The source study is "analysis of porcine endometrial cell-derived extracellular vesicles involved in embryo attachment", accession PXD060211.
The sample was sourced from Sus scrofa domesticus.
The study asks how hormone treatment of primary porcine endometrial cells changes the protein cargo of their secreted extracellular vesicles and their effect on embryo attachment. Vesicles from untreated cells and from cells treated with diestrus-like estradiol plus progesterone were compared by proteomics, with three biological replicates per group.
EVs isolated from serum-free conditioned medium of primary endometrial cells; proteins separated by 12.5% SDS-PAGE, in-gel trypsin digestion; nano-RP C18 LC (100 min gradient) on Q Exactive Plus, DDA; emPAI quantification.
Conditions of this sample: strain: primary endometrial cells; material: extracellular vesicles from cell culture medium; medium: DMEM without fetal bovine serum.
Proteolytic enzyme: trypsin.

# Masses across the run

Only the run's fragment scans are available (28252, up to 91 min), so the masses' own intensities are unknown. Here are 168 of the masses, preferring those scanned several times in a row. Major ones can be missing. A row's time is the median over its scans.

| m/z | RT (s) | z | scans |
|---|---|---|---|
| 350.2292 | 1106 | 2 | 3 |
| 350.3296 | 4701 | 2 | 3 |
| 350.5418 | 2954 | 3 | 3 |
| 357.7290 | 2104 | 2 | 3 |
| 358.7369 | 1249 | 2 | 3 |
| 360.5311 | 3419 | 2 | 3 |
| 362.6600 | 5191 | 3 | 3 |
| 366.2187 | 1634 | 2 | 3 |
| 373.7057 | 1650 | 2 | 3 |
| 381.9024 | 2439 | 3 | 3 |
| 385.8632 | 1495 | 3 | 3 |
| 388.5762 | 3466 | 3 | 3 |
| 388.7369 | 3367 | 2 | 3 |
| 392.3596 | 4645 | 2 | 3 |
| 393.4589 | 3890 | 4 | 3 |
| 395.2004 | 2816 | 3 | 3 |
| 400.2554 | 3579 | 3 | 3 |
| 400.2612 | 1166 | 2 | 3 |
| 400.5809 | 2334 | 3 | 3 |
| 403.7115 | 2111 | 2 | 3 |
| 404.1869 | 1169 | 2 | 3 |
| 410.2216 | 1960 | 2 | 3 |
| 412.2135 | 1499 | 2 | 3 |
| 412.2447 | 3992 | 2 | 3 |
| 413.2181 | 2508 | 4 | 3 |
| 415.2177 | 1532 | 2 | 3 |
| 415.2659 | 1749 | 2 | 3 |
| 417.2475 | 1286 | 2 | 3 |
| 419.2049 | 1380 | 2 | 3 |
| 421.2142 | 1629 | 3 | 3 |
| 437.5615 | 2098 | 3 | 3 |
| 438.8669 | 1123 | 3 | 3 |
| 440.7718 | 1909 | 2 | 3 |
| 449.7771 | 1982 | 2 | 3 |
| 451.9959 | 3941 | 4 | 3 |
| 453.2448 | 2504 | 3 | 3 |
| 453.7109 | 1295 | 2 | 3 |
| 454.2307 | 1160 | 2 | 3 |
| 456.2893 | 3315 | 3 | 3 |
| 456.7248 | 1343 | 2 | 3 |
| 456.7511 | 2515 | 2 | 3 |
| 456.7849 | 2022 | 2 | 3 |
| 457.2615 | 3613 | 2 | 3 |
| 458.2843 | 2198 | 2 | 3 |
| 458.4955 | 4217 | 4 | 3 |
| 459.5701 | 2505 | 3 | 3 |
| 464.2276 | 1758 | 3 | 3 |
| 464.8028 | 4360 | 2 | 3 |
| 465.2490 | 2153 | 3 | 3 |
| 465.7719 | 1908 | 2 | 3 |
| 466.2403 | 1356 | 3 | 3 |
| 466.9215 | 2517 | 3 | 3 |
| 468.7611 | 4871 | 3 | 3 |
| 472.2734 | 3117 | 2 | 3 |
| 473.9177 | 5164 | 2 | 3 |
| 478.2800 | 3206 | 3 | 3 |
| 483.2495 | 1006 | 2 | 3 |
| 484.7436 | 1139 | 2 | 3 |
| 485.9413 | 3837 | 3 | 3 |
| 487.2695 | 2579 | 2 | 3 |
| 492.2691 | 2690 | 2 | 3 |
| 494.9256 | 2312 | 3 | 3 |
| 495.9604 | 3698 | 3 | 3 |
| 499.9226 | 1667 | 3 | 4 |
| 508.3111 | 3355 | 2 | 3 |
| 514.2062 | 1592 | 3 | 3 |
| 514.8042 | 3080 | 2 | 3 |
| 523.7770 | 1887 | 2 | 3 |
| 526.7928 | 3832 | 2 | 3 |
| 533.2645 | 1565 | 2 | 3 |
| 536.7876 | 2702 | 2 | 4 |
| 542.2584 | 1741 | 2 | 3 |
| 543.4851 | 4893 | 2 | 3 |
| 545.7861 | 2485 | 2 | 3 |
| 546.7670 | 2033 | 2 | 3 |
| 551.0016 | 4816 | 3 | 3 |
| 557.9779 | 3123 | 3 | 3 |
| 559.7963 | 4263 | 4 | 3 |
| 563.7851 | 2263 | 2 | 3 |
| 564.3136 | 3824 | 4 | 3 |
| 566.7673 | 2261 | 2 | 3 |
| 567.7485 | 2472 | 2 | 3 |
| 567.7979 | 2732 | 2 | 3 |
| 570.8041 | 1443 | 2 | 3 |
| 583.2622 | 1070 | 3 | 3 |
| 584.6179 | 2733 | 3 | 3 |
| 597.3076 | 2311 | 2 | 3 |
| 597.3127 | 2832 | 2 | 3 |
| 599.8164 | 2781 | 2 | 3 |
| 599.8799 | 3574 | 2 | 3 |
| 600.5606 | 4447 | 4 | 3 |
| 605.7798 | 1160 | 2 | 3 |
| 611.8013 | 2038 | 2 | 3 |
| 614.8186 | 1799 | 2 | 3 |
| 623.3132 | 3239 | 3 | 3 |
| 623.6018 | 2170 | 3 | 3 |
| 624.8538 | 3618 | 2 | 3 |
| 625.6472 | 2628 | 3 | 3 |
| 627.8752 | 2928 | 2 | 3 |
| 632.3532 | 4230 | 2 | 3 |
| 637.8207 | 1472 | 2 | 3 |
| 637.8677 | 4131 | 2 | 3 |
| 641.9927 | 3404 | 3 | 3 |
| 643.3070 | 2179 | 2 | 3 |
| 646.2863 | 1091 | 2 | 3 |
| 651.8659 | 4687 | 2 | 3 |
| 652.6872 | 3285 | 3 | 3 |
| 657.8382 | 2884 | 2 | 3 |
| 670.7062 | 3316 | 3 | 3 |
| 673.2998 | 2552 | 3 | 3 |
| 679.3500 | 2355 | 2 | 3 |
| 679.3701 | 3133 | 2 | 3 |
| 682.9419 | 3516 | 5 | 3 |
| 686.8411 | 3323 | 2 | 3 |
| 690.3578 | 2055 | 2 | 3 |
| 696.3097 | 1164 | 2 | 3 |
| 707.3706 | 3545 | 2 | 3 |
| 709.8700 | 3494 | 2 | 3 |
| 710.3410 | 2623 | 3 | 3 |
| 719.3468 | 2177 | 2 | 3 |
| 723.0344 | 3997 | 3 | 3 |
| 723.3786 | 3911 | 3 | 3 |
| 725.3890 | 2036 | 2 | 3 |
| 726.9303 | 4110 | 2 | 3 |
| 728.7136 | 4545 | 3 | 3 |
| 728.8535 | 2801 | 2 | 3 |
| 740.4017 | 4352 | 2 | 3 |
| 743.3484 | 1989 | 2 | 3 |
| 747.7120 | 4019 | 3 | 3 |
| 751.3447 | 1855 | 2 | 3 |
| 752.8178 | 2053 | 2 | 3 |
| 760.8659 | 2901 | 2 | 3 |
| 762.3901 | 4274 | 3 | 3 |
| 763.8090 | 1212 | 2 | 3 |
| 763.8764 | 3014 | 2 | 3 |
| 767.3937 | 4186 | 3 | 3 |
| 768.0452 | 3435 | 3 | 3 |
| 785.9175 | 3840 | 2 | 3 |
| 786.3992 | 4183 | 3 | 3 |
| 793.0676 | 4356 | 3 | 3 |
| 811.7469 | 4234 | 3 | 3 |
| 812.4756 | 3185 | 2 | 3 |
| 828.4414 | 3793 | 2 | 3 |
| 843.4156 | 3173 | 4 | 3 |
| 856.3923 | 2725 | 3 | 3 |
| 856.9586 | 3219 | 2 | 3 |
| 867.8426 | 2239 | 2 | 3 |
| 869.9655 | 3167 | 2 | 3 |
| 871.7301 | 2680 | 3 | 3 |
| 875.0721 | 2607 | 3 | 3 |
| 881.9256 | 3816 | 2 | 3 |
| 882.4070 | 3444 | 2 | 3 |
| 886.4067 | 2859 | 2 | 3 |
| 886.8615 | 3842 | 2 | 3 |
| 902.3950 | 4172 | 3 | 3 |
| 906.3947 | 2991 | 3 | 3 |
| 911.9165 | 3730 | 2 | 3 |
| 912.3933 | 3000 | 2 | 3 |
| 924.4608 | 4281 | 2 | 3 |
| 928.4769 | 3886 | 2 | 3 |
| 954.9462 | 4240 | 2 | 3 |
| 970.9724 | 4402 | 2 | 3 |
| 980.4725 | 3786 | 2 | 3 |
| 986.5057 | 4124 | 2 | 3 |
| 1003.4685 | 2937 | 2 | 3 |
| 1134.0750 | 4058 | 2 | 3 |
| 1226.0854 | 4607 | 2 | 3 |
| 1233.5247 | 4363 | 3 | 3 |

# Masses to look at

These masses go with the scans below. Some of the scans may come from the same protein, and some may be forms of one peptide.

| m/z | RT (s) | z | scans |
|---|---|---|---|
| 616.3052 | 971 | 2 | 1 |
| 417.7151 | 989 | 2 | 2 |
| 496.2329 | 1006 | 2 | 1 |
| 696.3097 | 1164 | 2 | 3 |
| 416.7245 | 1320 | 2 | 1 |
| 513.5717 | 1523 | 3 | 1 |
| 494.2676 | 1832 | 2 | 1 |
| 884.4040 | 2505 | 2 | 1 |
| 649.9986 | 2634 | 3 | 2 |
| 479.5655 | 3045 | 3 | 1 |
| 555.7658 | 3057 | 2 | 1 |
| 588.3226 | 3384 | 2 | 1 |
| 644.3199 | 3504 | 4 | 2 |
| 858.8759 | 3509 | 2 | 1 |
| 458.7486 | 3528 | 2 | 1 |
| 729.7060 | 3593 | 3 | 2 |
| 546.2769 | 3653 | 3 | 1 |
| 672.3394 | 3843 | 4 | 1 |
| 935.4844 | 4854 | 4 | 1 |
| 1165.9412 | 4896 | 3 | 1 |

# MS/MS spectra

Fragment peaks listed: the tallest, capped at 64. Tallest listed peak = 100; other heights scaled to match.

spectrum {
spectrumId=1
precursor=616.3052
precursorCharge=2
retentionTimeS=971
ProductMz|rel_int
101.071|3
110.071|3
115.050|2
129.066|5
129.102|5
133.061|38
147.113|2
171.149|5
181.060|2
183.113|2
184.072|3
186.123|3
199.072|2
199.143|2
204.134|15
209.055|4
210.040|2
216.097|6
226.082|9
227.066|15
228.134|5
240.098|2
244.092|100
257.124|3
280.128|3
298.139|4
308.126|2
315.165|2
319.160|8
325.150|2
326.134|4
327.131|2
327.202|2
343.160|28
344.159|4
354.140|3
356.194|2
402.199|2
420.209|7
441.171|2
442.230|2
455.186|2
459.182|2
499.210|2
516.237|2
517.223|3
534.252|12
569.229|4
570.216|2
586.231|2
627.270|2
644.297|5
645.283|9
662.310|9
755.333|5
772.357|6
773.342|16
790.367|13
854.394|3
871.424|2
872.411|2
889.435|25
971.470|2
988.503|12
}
Suggested sequence: DQVVQQNTDGK
How sure: fairly confident, 90%
Fragment ions:
101.071  immonium Q
129.102  y1-H2O
147.113  y1
171.149  int VV-CO
186.123  y2-H2O
199.143  int VV
204.134  y2
216.097  a2
226.082  b2-H2O
227.066  b2-NH3
228.134  int QV
244.092  b2
257.124  int QQ
315.165  a3
319.160  y3
325.150  b3-H2O
326.134  b3-NH3
327.202  int QVV
343.160  b3
356.194  int VQQ
402.199  y4-H2O
420.209  y4
442.230  b4
459.182  int QNTD
516.237  y5-H2O
517.223  y5-NH3
534.252  y5
644.297  y6-H2O
645.283  y6-NH3
662.310  y6
772.357  y7-H2O
773.342  y7-NH3
790.367  y7
871.424  y8-H2O
872.411  y8-NH3
889.435  y8
971.470  y9-NH3
988.503  y9

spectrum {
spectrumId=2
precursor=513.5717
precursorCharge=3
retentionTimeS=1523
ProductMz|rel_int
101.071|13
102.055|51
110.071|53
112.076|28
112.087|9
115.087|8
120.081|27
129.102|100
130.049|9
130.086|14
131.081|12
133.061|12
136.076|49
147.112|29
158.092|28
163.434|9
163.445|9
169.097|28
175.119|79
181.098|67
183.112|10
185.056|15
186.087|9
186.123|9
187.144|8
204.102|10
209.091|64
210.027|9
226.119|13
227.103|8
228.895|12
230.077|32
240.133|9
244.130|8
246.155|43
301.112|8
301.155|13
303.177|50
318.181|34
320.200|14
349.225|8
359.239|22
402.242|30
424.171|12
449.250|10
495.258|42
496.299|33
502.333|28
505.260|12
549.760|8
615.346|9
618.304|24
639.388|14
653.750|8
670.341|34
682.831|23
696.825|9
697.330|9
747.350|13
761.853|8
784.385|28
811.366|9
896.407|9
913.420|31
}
Suggested sequence: EPVDNAENC[+71.0371]HLAR
How sure: fairly confident, 90%
Fragment ions:
102.055  a1
110.071  immonium H
112.087  immonium R-NH3
158.092  y1-NH3
175.119  y1
209.091  b2-H2O
227.103  b2
246.155  y2
301.112  int DNA
359.239  y3
496.299  y4
549.760  y9 2+
670.341  y5
696.825  y12-NH3 2+
697.330  y12-NH3 2+ M+1
784.385  y6
896.407  y7-NH3
913.420  y7

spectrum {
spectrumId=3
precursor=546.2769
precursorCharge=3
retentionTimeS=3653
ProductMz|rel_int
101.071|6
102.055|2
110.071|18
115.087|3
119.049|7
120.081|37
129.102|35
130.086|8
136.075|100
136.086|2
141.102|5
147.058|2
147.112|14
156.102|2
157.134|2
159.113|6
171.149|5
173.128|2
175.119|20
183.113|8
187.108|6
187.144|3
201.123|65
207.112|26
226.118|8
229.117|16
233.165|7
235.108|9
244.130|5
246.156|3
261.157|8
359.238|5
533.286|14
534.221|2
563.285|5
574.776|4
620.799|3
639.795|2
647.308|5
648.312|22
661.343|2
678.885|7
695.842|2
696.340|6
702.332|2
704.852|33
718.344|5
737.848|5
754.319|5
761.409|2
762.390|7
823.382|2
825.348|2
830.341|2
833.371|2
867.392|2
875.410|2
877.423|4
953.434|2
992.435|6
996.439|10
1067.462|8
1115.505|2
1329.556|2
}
Suggested sequence: DLLFRDDTQC[+71.0371]LAR
How sure: fairly confident, 90%
Fragment ions:
101.071  immonium Q
120.081  immonium F
175.119  y1
201.123  a2
229.117  b2
233.165  int LF-CO
246.156  y2
261.157  int LF
359.238  y3
533.286  y4
574.776  y9 2+
639.795  b10 2+
648.312  y10 2+
661.343  y5
695.842  y11-H2O 2+
696.340  b11 2+
704.852  y11 2+
761.409  y12 2+
762.390  y6
875.410  b7
877.423  y7
992.435  y8

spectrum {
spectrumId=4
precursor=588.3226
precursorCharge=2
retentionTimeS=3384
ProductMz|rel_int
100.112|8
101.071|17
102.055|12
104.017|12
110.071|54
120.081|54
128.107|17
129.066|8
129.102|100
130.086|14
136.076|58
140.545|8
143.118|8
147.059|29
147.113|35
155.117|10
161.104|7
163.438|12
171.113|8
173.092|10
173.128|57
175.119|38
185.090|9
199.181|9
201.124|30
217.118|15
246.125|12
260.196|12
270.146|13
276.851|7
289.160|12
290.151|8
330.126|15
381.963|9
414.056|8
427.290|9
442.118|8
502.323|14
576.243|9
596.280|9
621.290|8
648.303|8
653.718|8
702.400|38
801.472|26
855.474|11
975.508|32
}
Suggested sequence: VTC[+71.0371]VAEELLK
How sure: fairly confident, 90%
Fragment ions:
102.055  immonium E
129.102  y1-H2O
130.086  y1-NH3
147.113  y1
173.128  a2
201.124  b2
260.196  y2
502.323  y4
702.400  y6
801.472  y7
975.508  y8

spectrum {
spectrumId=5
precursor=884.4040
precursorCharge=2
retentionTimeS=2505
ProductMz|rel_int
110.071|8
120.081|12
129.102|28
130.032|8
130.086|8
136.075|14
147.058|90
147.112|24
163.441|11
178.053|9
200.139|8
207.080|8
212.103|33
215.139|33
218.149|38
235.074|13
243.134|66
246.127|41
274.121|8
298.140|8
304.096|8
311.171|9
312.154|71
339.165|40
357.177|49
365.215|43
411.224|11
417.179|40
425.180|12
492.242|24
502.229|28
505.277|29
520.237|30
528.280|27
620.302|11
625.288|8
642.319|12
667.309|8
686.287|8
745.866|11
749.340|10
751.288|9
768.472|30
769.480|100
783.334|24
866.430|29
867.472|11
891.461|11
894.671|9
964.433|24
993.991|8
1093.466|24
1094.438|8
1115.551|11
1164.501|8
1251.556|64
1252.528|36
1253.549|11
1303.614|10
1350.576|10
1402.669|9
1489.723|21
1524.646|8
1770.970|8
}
Suggested sequence: IEC[+71.0371]VSAENTEDC[+71.0371]IAK selected as M+1
How sure: fairly confident, 90%
Fragment ions:
129.102  y1-H2O
130.086  y1-NH3
147.112  y1
200.139  y2-H2O
215.139  a2
218.149  y2
243.134  b2
417.179  b3
505.277  y4
620.302  y5
667.309  y12-NH3 2+
749.340  y6
964.433  y8
1093.466  y9
1164.501  y10
1251.556  y11
1524.646  y13

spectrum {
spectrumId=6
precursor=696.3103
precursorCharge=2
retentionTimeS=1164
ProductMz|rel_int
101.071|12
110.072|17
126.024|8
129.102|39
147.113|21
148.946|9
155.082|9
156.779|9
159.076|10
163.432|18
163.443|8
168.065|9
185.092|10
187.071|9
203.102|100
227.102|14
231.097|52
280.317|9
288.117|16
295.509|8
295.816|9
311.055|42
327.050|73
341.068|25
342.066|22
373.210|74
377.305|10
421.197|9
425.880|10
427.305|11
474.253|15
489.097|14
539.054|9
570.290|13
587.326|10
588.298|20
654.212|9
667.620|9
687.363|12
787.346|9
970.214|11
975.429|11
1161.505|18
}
Suggested sequence: TEGENC[+71.0371]VNTPEK
How sure: fairly confident, 90%
Fragment ions:
129.102  y1-H2O
147.113  y1
159.076  int EG-CO
187.071  int EG
203.102  a2
227.102  int PE
231.097  b2
288.117  b3
373.210  y3
474.253  y4
570.290  y5-H2O
588.298  y5
687.363  y6
1161.505  y10

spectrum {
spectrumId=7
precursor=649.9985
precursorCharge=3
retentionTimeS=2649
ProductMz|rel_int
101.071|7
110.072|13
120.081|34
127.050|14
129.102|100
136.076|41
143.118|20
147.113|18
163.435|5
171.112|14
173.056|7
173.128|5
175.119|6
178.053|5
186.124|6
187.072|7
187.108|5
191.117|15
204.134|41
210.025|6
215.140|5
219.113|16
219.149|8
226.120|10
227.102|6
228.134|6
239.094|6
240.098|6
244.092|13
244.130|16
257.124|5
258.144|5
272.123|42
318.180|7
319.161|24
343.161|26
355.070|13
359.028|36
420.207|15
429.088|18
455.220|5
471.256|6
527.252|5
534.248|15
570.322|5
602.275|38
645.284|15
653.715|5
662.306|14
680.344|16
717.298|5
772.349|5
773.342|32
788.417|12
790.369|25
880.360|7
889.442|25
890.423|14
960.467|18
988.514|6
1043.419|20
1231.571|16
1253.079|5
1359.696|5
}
Compared with scan 1, this peptide measures about 716.38 Da heavier. Recurring here: that scan's y2, y3, y4, y5, y6, y7, y8 and y9. Moved by the same mass: that scan's b2 to 960.467 (b9 here).
Suggested sequence: GDVAFVKDQVVQQNTDGK
How sure: confident, 99%
Fragment ions:
101.071  immonium Q
120.081  immonium F
129.102  y1-H2O
143.118  int VA-CO
147.113  y1
171.112  int VA
173.056  b2
186.124  y2-H2O
187.108  y2-NH3
191.117  int AF-CO
204.134  y2
219.113  int AF
228.134  int QV
244.092  int DQ
244.130  a3
257.124  int QQ
272.123  b3
318.180  int VAF
319.161  y3
343.161  b4
420.207  y4
471.256  int VKDQ
534.248  y5
645.284  y6-NH3
662.306  y6
680.344  y12 2+
772.349  y7-H2O
773.342  y7-NH3
790.369  y7
889.442  y8
960.467  b9
988.514  y9
1231.571  y11
1359.696  y12

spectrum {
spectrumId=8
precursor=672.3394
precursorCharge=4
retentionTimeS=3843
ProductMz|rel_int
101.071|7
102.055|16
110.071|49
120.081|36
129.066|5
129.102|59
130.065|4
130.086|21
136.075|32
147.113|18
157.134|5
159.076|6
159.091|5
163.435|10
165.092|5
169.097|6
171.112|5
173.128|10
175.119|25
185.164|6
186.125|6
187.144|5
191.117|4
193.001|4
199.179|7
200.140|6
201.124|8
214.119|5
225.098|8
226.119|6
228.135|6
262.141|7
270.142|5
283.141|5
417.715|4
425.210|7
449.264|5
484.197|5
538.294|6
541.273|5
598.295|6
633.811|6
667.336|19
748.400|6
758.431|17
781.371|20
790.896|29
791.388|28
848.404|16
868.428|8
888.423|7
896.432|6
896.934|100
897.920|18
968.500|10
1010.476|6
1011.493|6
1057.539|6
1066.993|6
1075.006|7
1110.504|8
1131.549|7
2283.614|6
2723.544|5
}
Suggested sequence: HSTVLENLPDKADRDQYELLC[+71.0371]R
How sure: fairly confident, 90%
Fragment ions:
101.071  immonium Q
102.055  immonium E
110.071  immonium H
136.075  immonium Y
173.128  int TV-CO
175.119  y1
200.140  int KA
201.124  int TV
225.098  b2
425.210  b4
538.294  b5
598.295  y14 3+
633.811  y9 2+
667.336  b6
781.371  b7
790.896  y12 2+
848.404  y13 2+
888.423  y14-NH3 2+
896.934  y14 2+
1010.476  y16 2+
1075.006  y17 2+
1110.504  y8
1131.549  y18 2+

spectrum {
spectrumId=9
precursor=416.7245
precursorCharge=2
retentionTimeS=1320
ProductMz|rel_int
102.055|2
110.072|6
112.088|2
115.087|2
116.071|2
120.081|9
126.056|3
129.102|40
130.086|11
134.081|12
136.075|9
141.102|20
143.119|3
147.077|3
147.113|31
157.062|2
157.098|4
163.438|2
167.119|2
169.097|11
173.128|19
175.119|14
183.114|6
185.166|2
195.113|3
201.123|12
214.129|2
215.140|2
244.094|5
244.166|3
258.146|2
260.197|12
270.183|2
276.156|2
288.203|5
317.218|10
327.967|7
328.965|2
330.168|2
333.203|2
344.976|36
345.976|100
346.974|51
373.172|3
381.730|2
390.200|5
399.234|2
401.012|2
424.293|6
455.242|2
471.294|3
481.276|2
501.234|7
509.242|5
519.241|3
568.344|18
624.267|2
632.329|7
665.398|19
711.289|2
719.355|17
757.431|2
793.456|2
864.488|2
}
Suggested sequence: ISIENEK
How sure: confident, 99%
Fragment ions:
102.055  immonium E
129.102  y1-H2O
130.086  y1-NH3
147.113  y1
173.128  a2
183.114  b2-H2O
201.123  b2
258.146  y2-H2O
276.156  y2
330.168  int SIE
373.172  y3-NH3
390.200  y3
501.234  y4-H2O
519.241  y4
632.329  y5
719.355  y6

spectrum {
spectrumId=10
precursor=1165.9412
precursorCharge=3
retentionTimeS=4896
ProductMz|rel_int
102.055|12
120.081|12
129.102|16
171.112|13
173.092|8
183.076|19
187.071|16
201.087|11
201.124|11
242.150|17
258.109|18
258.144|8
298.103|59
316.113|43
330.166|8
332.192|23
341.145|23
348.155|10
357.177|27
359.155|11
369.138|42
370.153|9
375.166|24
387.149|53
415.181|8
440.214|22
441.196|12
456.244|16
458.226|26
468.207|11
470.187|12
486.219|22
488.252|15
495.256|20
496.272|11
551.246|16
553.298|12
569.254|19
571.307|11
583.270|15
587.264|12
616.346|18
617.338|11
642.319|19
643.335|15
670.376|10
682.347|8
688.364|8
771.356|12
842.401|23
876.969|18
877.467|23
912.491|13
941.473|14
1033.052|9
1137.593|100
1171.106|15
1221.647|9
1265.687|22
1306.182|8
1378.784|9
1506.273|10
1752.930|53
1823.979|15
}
Suggested sequence: EADAVTLDAGLVFEAGLAPYNLKPVVAEFYGQK
How sure: confident, 99%
Fragment ions:
102.055  a1
120.081  immonium F
129.102  y1-H2O
171.112  int AV
173.092  a2
183.076  b2-H2O
187.071  int AD
201.087  b2
201.124  int VT
242.150  int AGL
258.109  int ADA
258.144  y2-NH3
298.103  b3-H2O
316.113  b3
330.166  int TLD
332.192  y3
348.155  int FEA
357.177  int ADAV
359.155  a4
369.138  b4-H2O
375.166  int PYN
387.149  b4
458.226  a5
468.207  b5-H2O
486.219  b5
488.252  int PYNL
495.256  y4
496.272  int PVVAE
569.254  b6-H2O
587.264  b6
616.346  int PYNLK
642.319  y5
682.347  b7-H2O
771.356  y6
842.401  y7
876.969  y15 2+
877.467  y15 2+ M+1
912.491  y16 2+
941.473  y8
1033.052  y19 2+
1137.593  y10
1171.106  y21 2+
1265.687  y11
1378.784  y12
1752.930  y15
1823.979  y16

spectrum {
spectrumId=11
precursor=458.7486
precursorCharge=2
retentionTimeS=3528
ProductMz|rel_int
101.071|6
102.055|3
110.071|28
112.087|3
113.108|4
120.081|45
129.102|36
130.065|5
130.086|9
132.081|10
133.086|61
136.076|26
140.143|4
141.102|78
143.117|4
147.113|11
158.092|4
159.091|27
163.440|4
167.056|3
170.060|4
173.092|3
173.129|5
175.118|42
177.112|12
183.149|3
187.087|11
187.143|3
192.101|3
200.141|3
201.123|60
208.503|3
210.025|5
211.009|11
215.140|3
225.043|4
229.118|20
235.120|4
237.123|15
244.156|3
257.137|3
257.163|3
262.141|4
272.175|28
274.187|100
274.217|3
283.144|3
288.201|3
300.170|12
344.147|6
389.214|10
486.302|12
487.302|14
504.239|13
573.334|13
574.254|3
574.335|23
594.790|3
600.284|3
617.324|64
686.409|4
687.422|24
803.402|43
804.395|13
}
Suggested sequence: IWLDDVR
How sure: confident, 99%
Fragment ions:
112.087  immonium R-NH3
158.092  y1-NH3
159.091  immonium W
175.118  y1
257.163  y2-NH3
272.175  a2
274.187  y2
300.170  b2
344.147  int LDD
389.214  y3
504.239  y4
617.324  y5
803.402  y6

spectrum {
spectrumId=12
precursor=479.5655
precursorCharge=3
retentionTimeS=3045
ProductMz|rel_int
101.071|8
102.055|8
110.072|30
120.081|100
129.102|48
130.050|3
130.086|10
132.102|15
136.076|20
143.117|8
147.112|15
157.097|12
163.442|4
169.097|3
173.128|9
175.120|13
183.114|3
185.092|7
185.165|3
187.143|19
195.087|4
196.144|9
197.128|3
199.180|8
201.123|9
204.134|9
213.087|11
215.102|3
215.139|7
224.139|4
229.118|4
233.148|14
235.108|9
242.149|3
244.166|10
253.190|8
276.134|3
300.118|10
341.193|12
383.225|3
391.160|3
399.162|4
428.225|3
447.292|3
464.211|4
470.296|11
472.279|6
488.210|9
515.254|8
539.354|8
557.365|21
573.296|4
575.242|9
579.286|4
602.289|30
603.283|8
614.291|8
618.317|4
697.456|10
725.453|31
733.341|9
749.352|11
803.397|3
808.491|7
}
Suggested sequence: SPDFQLFSSSHGK
How sure: confident, 99%
Fragment ions:
101.071  immonium Q
110.072  immonium H
120.081  immonium F
129.102  y1-H2O
130.086  y1-NH3
147.112  y1
157.097  a2
185.092  b2
204.134  y2
300.118  b3
341.193  y3
391.160  int DFQ
399.162  int SSSH
428.225  y4
488.210  int PDFQ
515.254  y5
575.242  b5
602.289  y6
749.352  y7

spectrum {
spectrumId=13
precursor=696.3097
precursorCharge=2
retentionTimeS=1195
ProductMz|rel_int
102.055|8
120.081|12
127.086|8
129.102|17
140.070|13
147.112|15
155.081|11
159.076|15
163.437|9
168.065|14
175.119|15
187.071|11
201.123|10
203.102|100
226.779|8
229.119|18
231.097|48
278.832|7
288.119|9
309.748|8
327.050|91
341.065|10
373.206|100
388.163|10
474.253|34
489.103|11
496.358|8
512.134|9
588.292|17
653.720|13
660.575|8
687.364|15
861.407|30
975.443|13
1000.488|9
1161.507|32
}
The same precursor as scan 6. The peaks in common include scan 6's b2, b3, y1, y3, y4, y5, y6 and y10.
Suggested sequence: TEGENC[+71.0371]VNTPEK
How sure: fairly confident, 90%
Fragment ions:
102.055  immonium E
129.102  y1-H2O
147.112  y1
159.076  int EG-CO
187.071  int EG
203.102  a2
231.097  b2
288.119  b3
373.206  y3
388.163  int NC[+71.0371]V
474.253  y4
588.292  y5
687.364  y6
861.407  y7
975.443  y8
1161.507  y10

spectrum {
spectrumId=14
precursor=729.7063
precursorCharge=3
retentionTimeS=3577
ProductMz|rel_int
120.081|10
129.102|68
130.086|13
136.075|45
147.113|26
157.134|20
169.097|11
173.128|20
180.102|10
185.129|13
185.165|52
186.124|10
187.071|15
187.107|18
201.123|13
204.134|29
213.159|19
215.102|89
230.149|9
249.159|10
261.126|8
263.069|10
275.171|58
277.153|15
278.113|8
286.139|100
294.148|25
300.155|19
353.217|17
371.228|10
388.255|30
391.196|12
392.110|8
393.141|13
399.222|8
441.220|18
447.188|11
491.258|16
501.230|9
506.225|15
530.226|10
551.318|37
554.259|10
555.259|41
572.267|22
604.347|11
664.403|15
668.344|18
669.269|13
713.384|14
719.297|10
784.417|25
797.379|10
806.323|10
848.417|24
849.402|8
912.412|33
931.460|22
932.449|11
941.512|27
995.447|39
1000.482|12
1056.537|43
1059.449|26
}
Suggested sequence: IVKGEADAM(ox)SLDGGYIYIAGK
How sure: confident, 99%
Fragment ions:
129.102  y1-H2O
130.086  y1-NH3
136.075  immonium Y
147.113  y1
185.165  a2
186.124  y2-H2O
187.107  y2-NH3
204.134  y2
213.159  b2
275.171  y3
278.113  int GGY
371.228  y4-NH3
388.255  y4
391.196  int GGYI
393.141  int DGGY
501.230  b10-NH3 2+
551.318  y5
664.403  y6
713.384  b7
784.417  b8
931.460  b9
941.512  y9
1000.482  b10-H2O
1056.537  y10
Another precursor seems to contribute: VDALM(ox)DEINFM(ox)K (2+), giving b2 215.102, b3 286.139, y2 294.148, b4 399.222, y4 555.259, y5 668.344, y7 912.412, y8 1059.449

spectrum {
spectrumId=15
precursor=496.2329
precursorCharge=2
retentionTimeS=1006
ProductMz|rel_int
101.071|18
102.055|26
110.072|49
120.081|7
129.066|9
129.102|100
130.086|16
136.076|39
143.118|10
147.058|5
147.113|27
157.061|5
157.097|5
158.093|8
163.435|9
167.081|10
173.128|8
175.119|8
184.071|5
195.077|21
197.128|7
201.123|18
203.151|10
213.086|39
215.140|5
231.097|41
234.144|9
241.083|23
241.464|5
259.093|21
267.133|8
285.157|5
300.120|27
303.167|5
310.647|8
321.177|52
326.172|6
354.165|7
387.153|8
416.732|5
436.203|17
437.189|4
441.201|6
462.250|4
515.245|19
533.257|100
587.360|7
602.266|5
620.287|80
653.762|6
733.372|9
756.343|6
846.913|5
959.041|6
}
Suggested sequence: EEISPDSSK
How sure: confident, 99%
Fragment ions:
102.055  a1
129.102  y1-H2O
130.086  y1-NH3
147.113  y1
173.128  int IS-CO
201.123  int IS
213.086  int PD
231.097  a2
234.144  y2
241.083  b2-H2O
259.093  b2
267.133  y5 2+
300.120  int SPD
303.167  y3-H2O
310.647  y6 2+
321.177  y3
354.165  b3-H2O
387.153  int SPDS
436.203  y4
441.201  b4-H2O
515.245  y5-H2O
533.257  y5
620.287  y6
733.372  y7

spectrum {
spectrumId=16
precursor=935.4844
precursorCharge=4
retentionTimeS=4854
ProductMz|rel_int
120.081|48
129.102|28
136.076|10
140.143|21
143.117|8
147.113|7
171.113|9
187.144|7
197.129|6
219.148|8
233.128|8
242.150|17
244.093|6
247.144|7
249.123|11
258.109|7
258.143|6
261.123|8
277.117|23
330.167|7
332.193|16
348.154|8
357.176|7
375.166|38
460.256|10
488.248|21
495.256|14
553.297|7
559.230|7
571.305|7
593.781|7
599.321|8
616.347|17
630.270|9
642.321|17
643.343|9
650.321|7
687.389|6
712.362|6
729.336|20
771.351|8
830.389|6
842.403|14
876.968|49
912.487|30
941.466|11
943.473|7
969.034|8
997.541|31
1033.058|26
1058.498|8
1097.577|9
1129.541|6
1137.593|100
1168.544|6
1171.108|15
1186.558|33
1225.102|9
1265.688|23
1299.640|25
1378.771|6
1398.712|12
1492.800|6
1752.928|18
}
Compared with scan 10, the neutral mass is about 243.11 Da heavier. Shared peaks include that scan's y10, y11, y12, y15, y15 2+, y16 2+, y19 2+ and y21 2+. Moved by the same mass: that scan's b3 to 559.230 (b5 here), b4 to 630.270 (b6 here), b5 to 729.336 (b7 here), b6 to 830.389 (b8 here).
Suggested sequence: DKEADAVTLDAGLVFEAGLAPYNLKPVVAEFYGQK
How sure: confident, 99%
Fragment ions:
120.081  immonium F
129.102  y1-H2O
136.076  immonium Y
143.117  int AV-CO
147.113  y1
171.113  int AV
197.129  int PV
219.148  int VF-CO
233.128  int PY-CO
242.150  int AGL
244.093  int DAG
247.144  int VF
249.123  int FE-CO
258.109  int ADA
258.143  y2-NH3
261.123  int PY
277.117  int FE
330.167  int TLD
332.193  y3
348.154  int FEA
357.176  int ADAV
375.166  int PYN
460.256  y12 3+
488.248  int PYNL
495.256  y4
559.230  b5
593.781  b12 2+
616.347  int PYNLK
630.270  b6
642.321  y5
643.343  int PVVAEF
650.321  b13 2+
729.336  b7
830.389  b8
842.403  y7
876.968  y15 2+
912.487  y16 2+
941.466  y8
943.473  b9
969.034  y17 2+
997.541  y18 2+
1033.058  y19 2+
1058.498  b10
1097.577  y20 2+
1129.541  b11
1137.593  y10
1168.544  b12-H2O
1171.108  y21 2+
1186.558  b12
1265.688  y11
1299.640  b13
1378.771  y12
1398.712  b14
1492.800  y13
1752.928  y15

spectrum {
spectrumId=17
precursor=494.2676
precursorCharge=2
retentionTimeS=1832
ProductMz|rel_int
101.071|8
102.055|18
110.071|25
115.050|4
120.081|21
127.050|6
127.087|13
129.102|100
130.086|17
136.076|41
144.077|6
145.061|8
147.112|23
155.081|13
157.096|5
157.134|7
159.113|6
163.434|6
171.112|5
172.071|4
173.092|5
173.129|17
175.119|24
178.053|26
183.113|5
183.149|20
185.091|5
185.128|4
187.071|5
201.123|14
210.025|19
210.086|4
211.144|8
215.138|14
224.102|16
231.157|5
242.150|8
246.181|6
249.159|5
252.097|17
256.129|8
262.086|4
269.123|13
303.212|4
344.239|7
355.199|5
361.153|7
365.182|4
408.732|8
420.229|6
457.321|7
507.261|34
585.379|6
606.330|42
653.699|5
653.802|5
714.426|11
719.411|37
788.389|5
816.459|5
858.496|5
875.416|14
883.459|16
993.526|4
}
Suggested sequence: NGPLVSC[+71.0371]VK
How sure: fairly confident, 90%
Fragment ions:
129.102  y1-H2O
130.086  y1-NH3
144.077  a2
147.112  y1
172.071  b2
246.181  y2
252.097  b3-NH3
269.123  b3
361.153  int VSC[+71.0371]
365.182  b4-NH3
408.732  y7 2+
420.229  y3
507.261  y4
606.330  y5
719.411  y6
816.459  y7

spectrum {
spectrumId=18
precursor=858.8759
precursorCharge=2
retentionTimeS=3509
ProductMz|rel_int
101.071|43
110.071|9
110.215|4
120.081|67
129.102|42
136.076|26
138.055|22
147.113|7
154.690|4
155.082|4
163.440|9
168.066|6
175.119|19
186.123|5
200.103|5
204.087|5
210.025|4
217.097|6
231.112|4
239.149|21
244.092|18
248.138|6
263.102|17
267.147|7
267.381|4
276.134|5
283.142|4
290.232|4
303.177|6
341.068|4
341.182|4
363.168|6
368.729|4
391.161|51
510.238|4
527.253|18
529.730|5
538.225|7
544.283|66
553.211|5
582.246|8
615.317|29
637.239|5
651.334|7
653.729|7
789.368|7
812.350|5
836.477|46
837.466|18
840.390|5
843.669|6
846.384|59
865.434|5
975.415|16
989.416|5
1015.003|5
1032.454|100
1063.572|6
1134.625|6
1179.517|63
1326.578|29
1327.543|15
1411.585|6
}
Suggested sequence: FDQFFGEGC[+71.0371]APGSQR
How sure: fairly confident, 90%
Fragment ions:
101.071  immonium Q
120.081  immonium F
155.082  int PG
175.119  y1
244.092  int DQ
248.138  int QF-CO
263.102  b2
276.134  int QF
303.177  y2
363.168  a3
391.161  b3
527.253  y5-NH3
538.225  b4
544.283  y5
615.317  y6
789.368  y7
846.384  y8
975.415  y9
1032.454  y10
1179.517  y11
1326.578  y12
1327.543  b12

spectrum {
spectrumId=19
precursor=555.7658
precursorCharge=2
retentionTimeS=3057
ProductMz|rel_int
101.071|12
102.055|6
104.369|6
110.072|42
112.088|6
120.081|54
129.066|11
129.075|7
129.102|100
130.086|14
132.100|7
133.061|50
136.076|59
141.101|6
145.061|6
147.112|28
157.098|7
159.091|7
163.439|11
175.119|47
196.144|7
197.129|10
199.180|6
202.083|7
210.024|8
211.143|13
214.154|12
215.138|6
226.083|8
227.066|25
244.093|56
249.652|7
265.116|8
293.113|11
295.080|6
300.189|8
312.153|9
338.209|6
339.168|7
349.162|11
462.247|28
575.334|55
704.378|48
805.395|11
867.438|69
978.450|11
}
Suggested sequence: DQYELLC[+71.0371]R
How sure: fairly confident, 90%
Fragment ions:
101.071  immonium Q
102.055  immonium E
112.088  immonium R-NH3
136.076  immonium Y
175.119  y1
226.083  b2-H2O
227.066  b2-NH3
244.093  b2
265.116  int YE-CO
293.113  int YE
349.162  y2
462.247  y3
575.334  y4
704.378  y5
867.438  y6

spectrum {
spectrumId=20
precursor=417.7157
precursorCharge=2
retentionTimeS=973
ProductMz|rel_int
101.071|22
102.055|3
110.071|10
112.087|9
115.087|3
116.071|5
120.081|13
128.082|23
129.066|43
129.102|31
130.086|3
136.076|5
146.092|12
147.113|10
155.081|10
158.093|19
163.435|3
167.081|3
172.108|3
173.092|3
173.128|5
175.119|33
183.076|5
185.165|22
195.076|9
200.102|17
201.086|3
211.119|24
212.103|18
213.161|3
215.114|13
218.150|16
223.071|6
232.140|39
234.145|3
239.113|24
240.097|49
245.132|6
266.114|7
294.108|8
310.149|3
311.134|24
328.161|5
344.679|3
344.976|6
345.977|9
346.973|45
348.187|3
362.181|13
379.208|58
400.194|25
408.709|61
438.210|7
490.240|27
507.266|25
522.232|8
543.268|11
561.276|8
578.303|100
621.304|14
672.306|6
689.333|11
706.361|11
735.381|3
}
Suggested sequence: QQAQFGR
How sure: confident, 99%
Fragment ions:
101.071  a1
112.087  immonium R-NH3
120.081  immonium F
158.093  y1-NH3
172.108  int QA-CO
175.119  y1
200.102  int QA
215.114  y2-NH3
232.140  y2
239.113  b2-H2O
240.097  b2-NH3
310.149  b3-H2O
311.134  b3-NH3
328.161  b3
362.181  y3-NH3
379.208  y3
408.709  precursor-H2O 2+
438.210  b4-H2O
490.240  y4-NH3
507.266  y4
561.276  y5-NH3
578.303  y5
689.333  y6-NH3
706.361  y6

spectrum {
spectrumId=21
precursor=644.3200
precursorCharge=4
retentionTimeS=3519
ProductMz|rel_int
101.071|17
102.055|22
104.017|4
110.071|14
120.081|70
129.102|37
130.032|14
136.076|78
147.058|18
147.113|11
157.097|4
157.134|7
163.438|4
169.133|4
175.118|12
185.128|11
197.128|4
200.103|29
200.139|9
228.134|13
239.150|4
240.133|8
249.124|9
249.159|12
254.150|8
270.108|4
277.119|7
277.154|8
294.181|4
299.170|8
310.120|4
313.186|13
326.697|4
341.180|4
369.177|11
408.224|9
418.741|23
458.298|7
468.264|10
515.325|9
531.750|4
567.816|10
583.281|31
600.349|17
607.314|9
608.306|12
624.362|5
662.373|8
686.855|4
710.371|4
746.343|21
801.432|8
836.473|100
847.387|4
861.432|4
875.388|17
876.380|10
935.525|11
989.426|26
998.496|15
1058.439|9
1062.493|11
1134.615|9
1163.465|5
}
Suggested sequence: RPVDDYENC[+71.0371]YLAQVPSHAVVAR selected as M+1
How sure: fairly confident, 90%
Fragment ions:
101.071  immonium Q
102.055  immonium E
110.071  immonium H
136.076  immonium Y
157.134  int LA-CO
169.133  int PV-CO
175.118  y1
185.128  int LA
197.128  int PV
200.103  int AQ
200.139  int QV-CO
228.134  int QV
249.159  int YL-CO
277.154  int YL
299.170  int AQV
313.186  int LAQ
326.697  y6 2+
418.741  y8 2+
515.325  y5
567.816  y11 2+
583.281  b5
624.362  y12 2+
746.343  b6
836.473  y8
847.387  a7
875.388  b7
935.525  y9
989.426  b8
1163.465  b9

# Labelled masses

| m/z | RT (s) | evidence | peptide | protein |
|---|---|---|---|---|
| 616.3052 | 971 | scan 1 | DQVVQQNTDGK | TF |
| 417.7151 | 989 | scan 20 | QQAQFGR | TF |
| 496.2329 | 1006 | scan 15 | EEISPDSSK | TF |
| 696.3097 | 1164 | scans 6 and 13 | TEGENC[+71.0371]VNTPEK | TF |
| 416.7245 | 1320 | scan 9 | ISIENEK | TWF1 |
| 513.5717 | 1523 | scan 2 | EPVDNAENC[+71.0371]HLAR | TF |
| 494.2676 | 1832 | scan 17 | NGPLVSC[+71.0371]VK | TF |
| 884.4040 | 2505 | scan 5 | IEC[+71.0371]VSAENTEDC[+71.0371]IAK selected as M+1 | TF |
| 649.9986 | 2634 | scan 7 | GDVAFVKDQVVQQNTDGK | TF |
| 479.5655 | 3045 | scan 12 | SPDFQLFSSSHGK | TF |
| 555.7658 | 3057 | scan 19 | DQYELLC[+71.0371]R | TF |
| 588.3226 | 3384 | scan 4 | VTC[+71.0371]VAEELLK | TF |
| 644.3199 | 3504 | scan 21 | RPVDDYENC[+71.0371]YLAQVPSHAVVAR selected as M+1 | TF (or a close relative) |
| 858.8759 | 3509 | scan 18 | FDQFFGEGC[+71.0371]APGSQR | TF |
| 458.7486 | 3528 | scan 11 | IWLDDVR | CD5L |
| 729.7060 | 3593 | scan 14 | IVKGEADAM(ox)SLDGGYIYIAGK | TF |
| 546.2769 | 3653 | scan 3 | DLLFRDDTQC[+71.0371]LAR | TF |
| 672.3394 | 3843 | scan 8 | HSTVLENLPDKADRDQYELLC[+71.0371]R | TF |
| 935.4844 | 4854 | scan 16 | DKEADAVTLDAGLVFEAGLAPYNLKPVVAEFYGQK | TF |
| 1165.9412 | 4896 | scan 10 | EADAVTLDAGLVFEAGLAPYNLKPVVAEFYGQK | TF |

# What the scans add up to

- Scans 1, 2, 3, 4, 5, 6, 7, 8, 10, 12, 13, 14, 15, 16, 17, 18, 19, 20 and 21: 18 peptides of Serotransferrin (TF, P09571). These scans cover residues 32-40, 53-87, 211-232, 237-258, 283-295, 332-340, 370-405, 418-429, 482-496, 537-554, 578-590, 603-619 and 637-649 of its 696 residues. 1 of the peptides could also come from a close relative.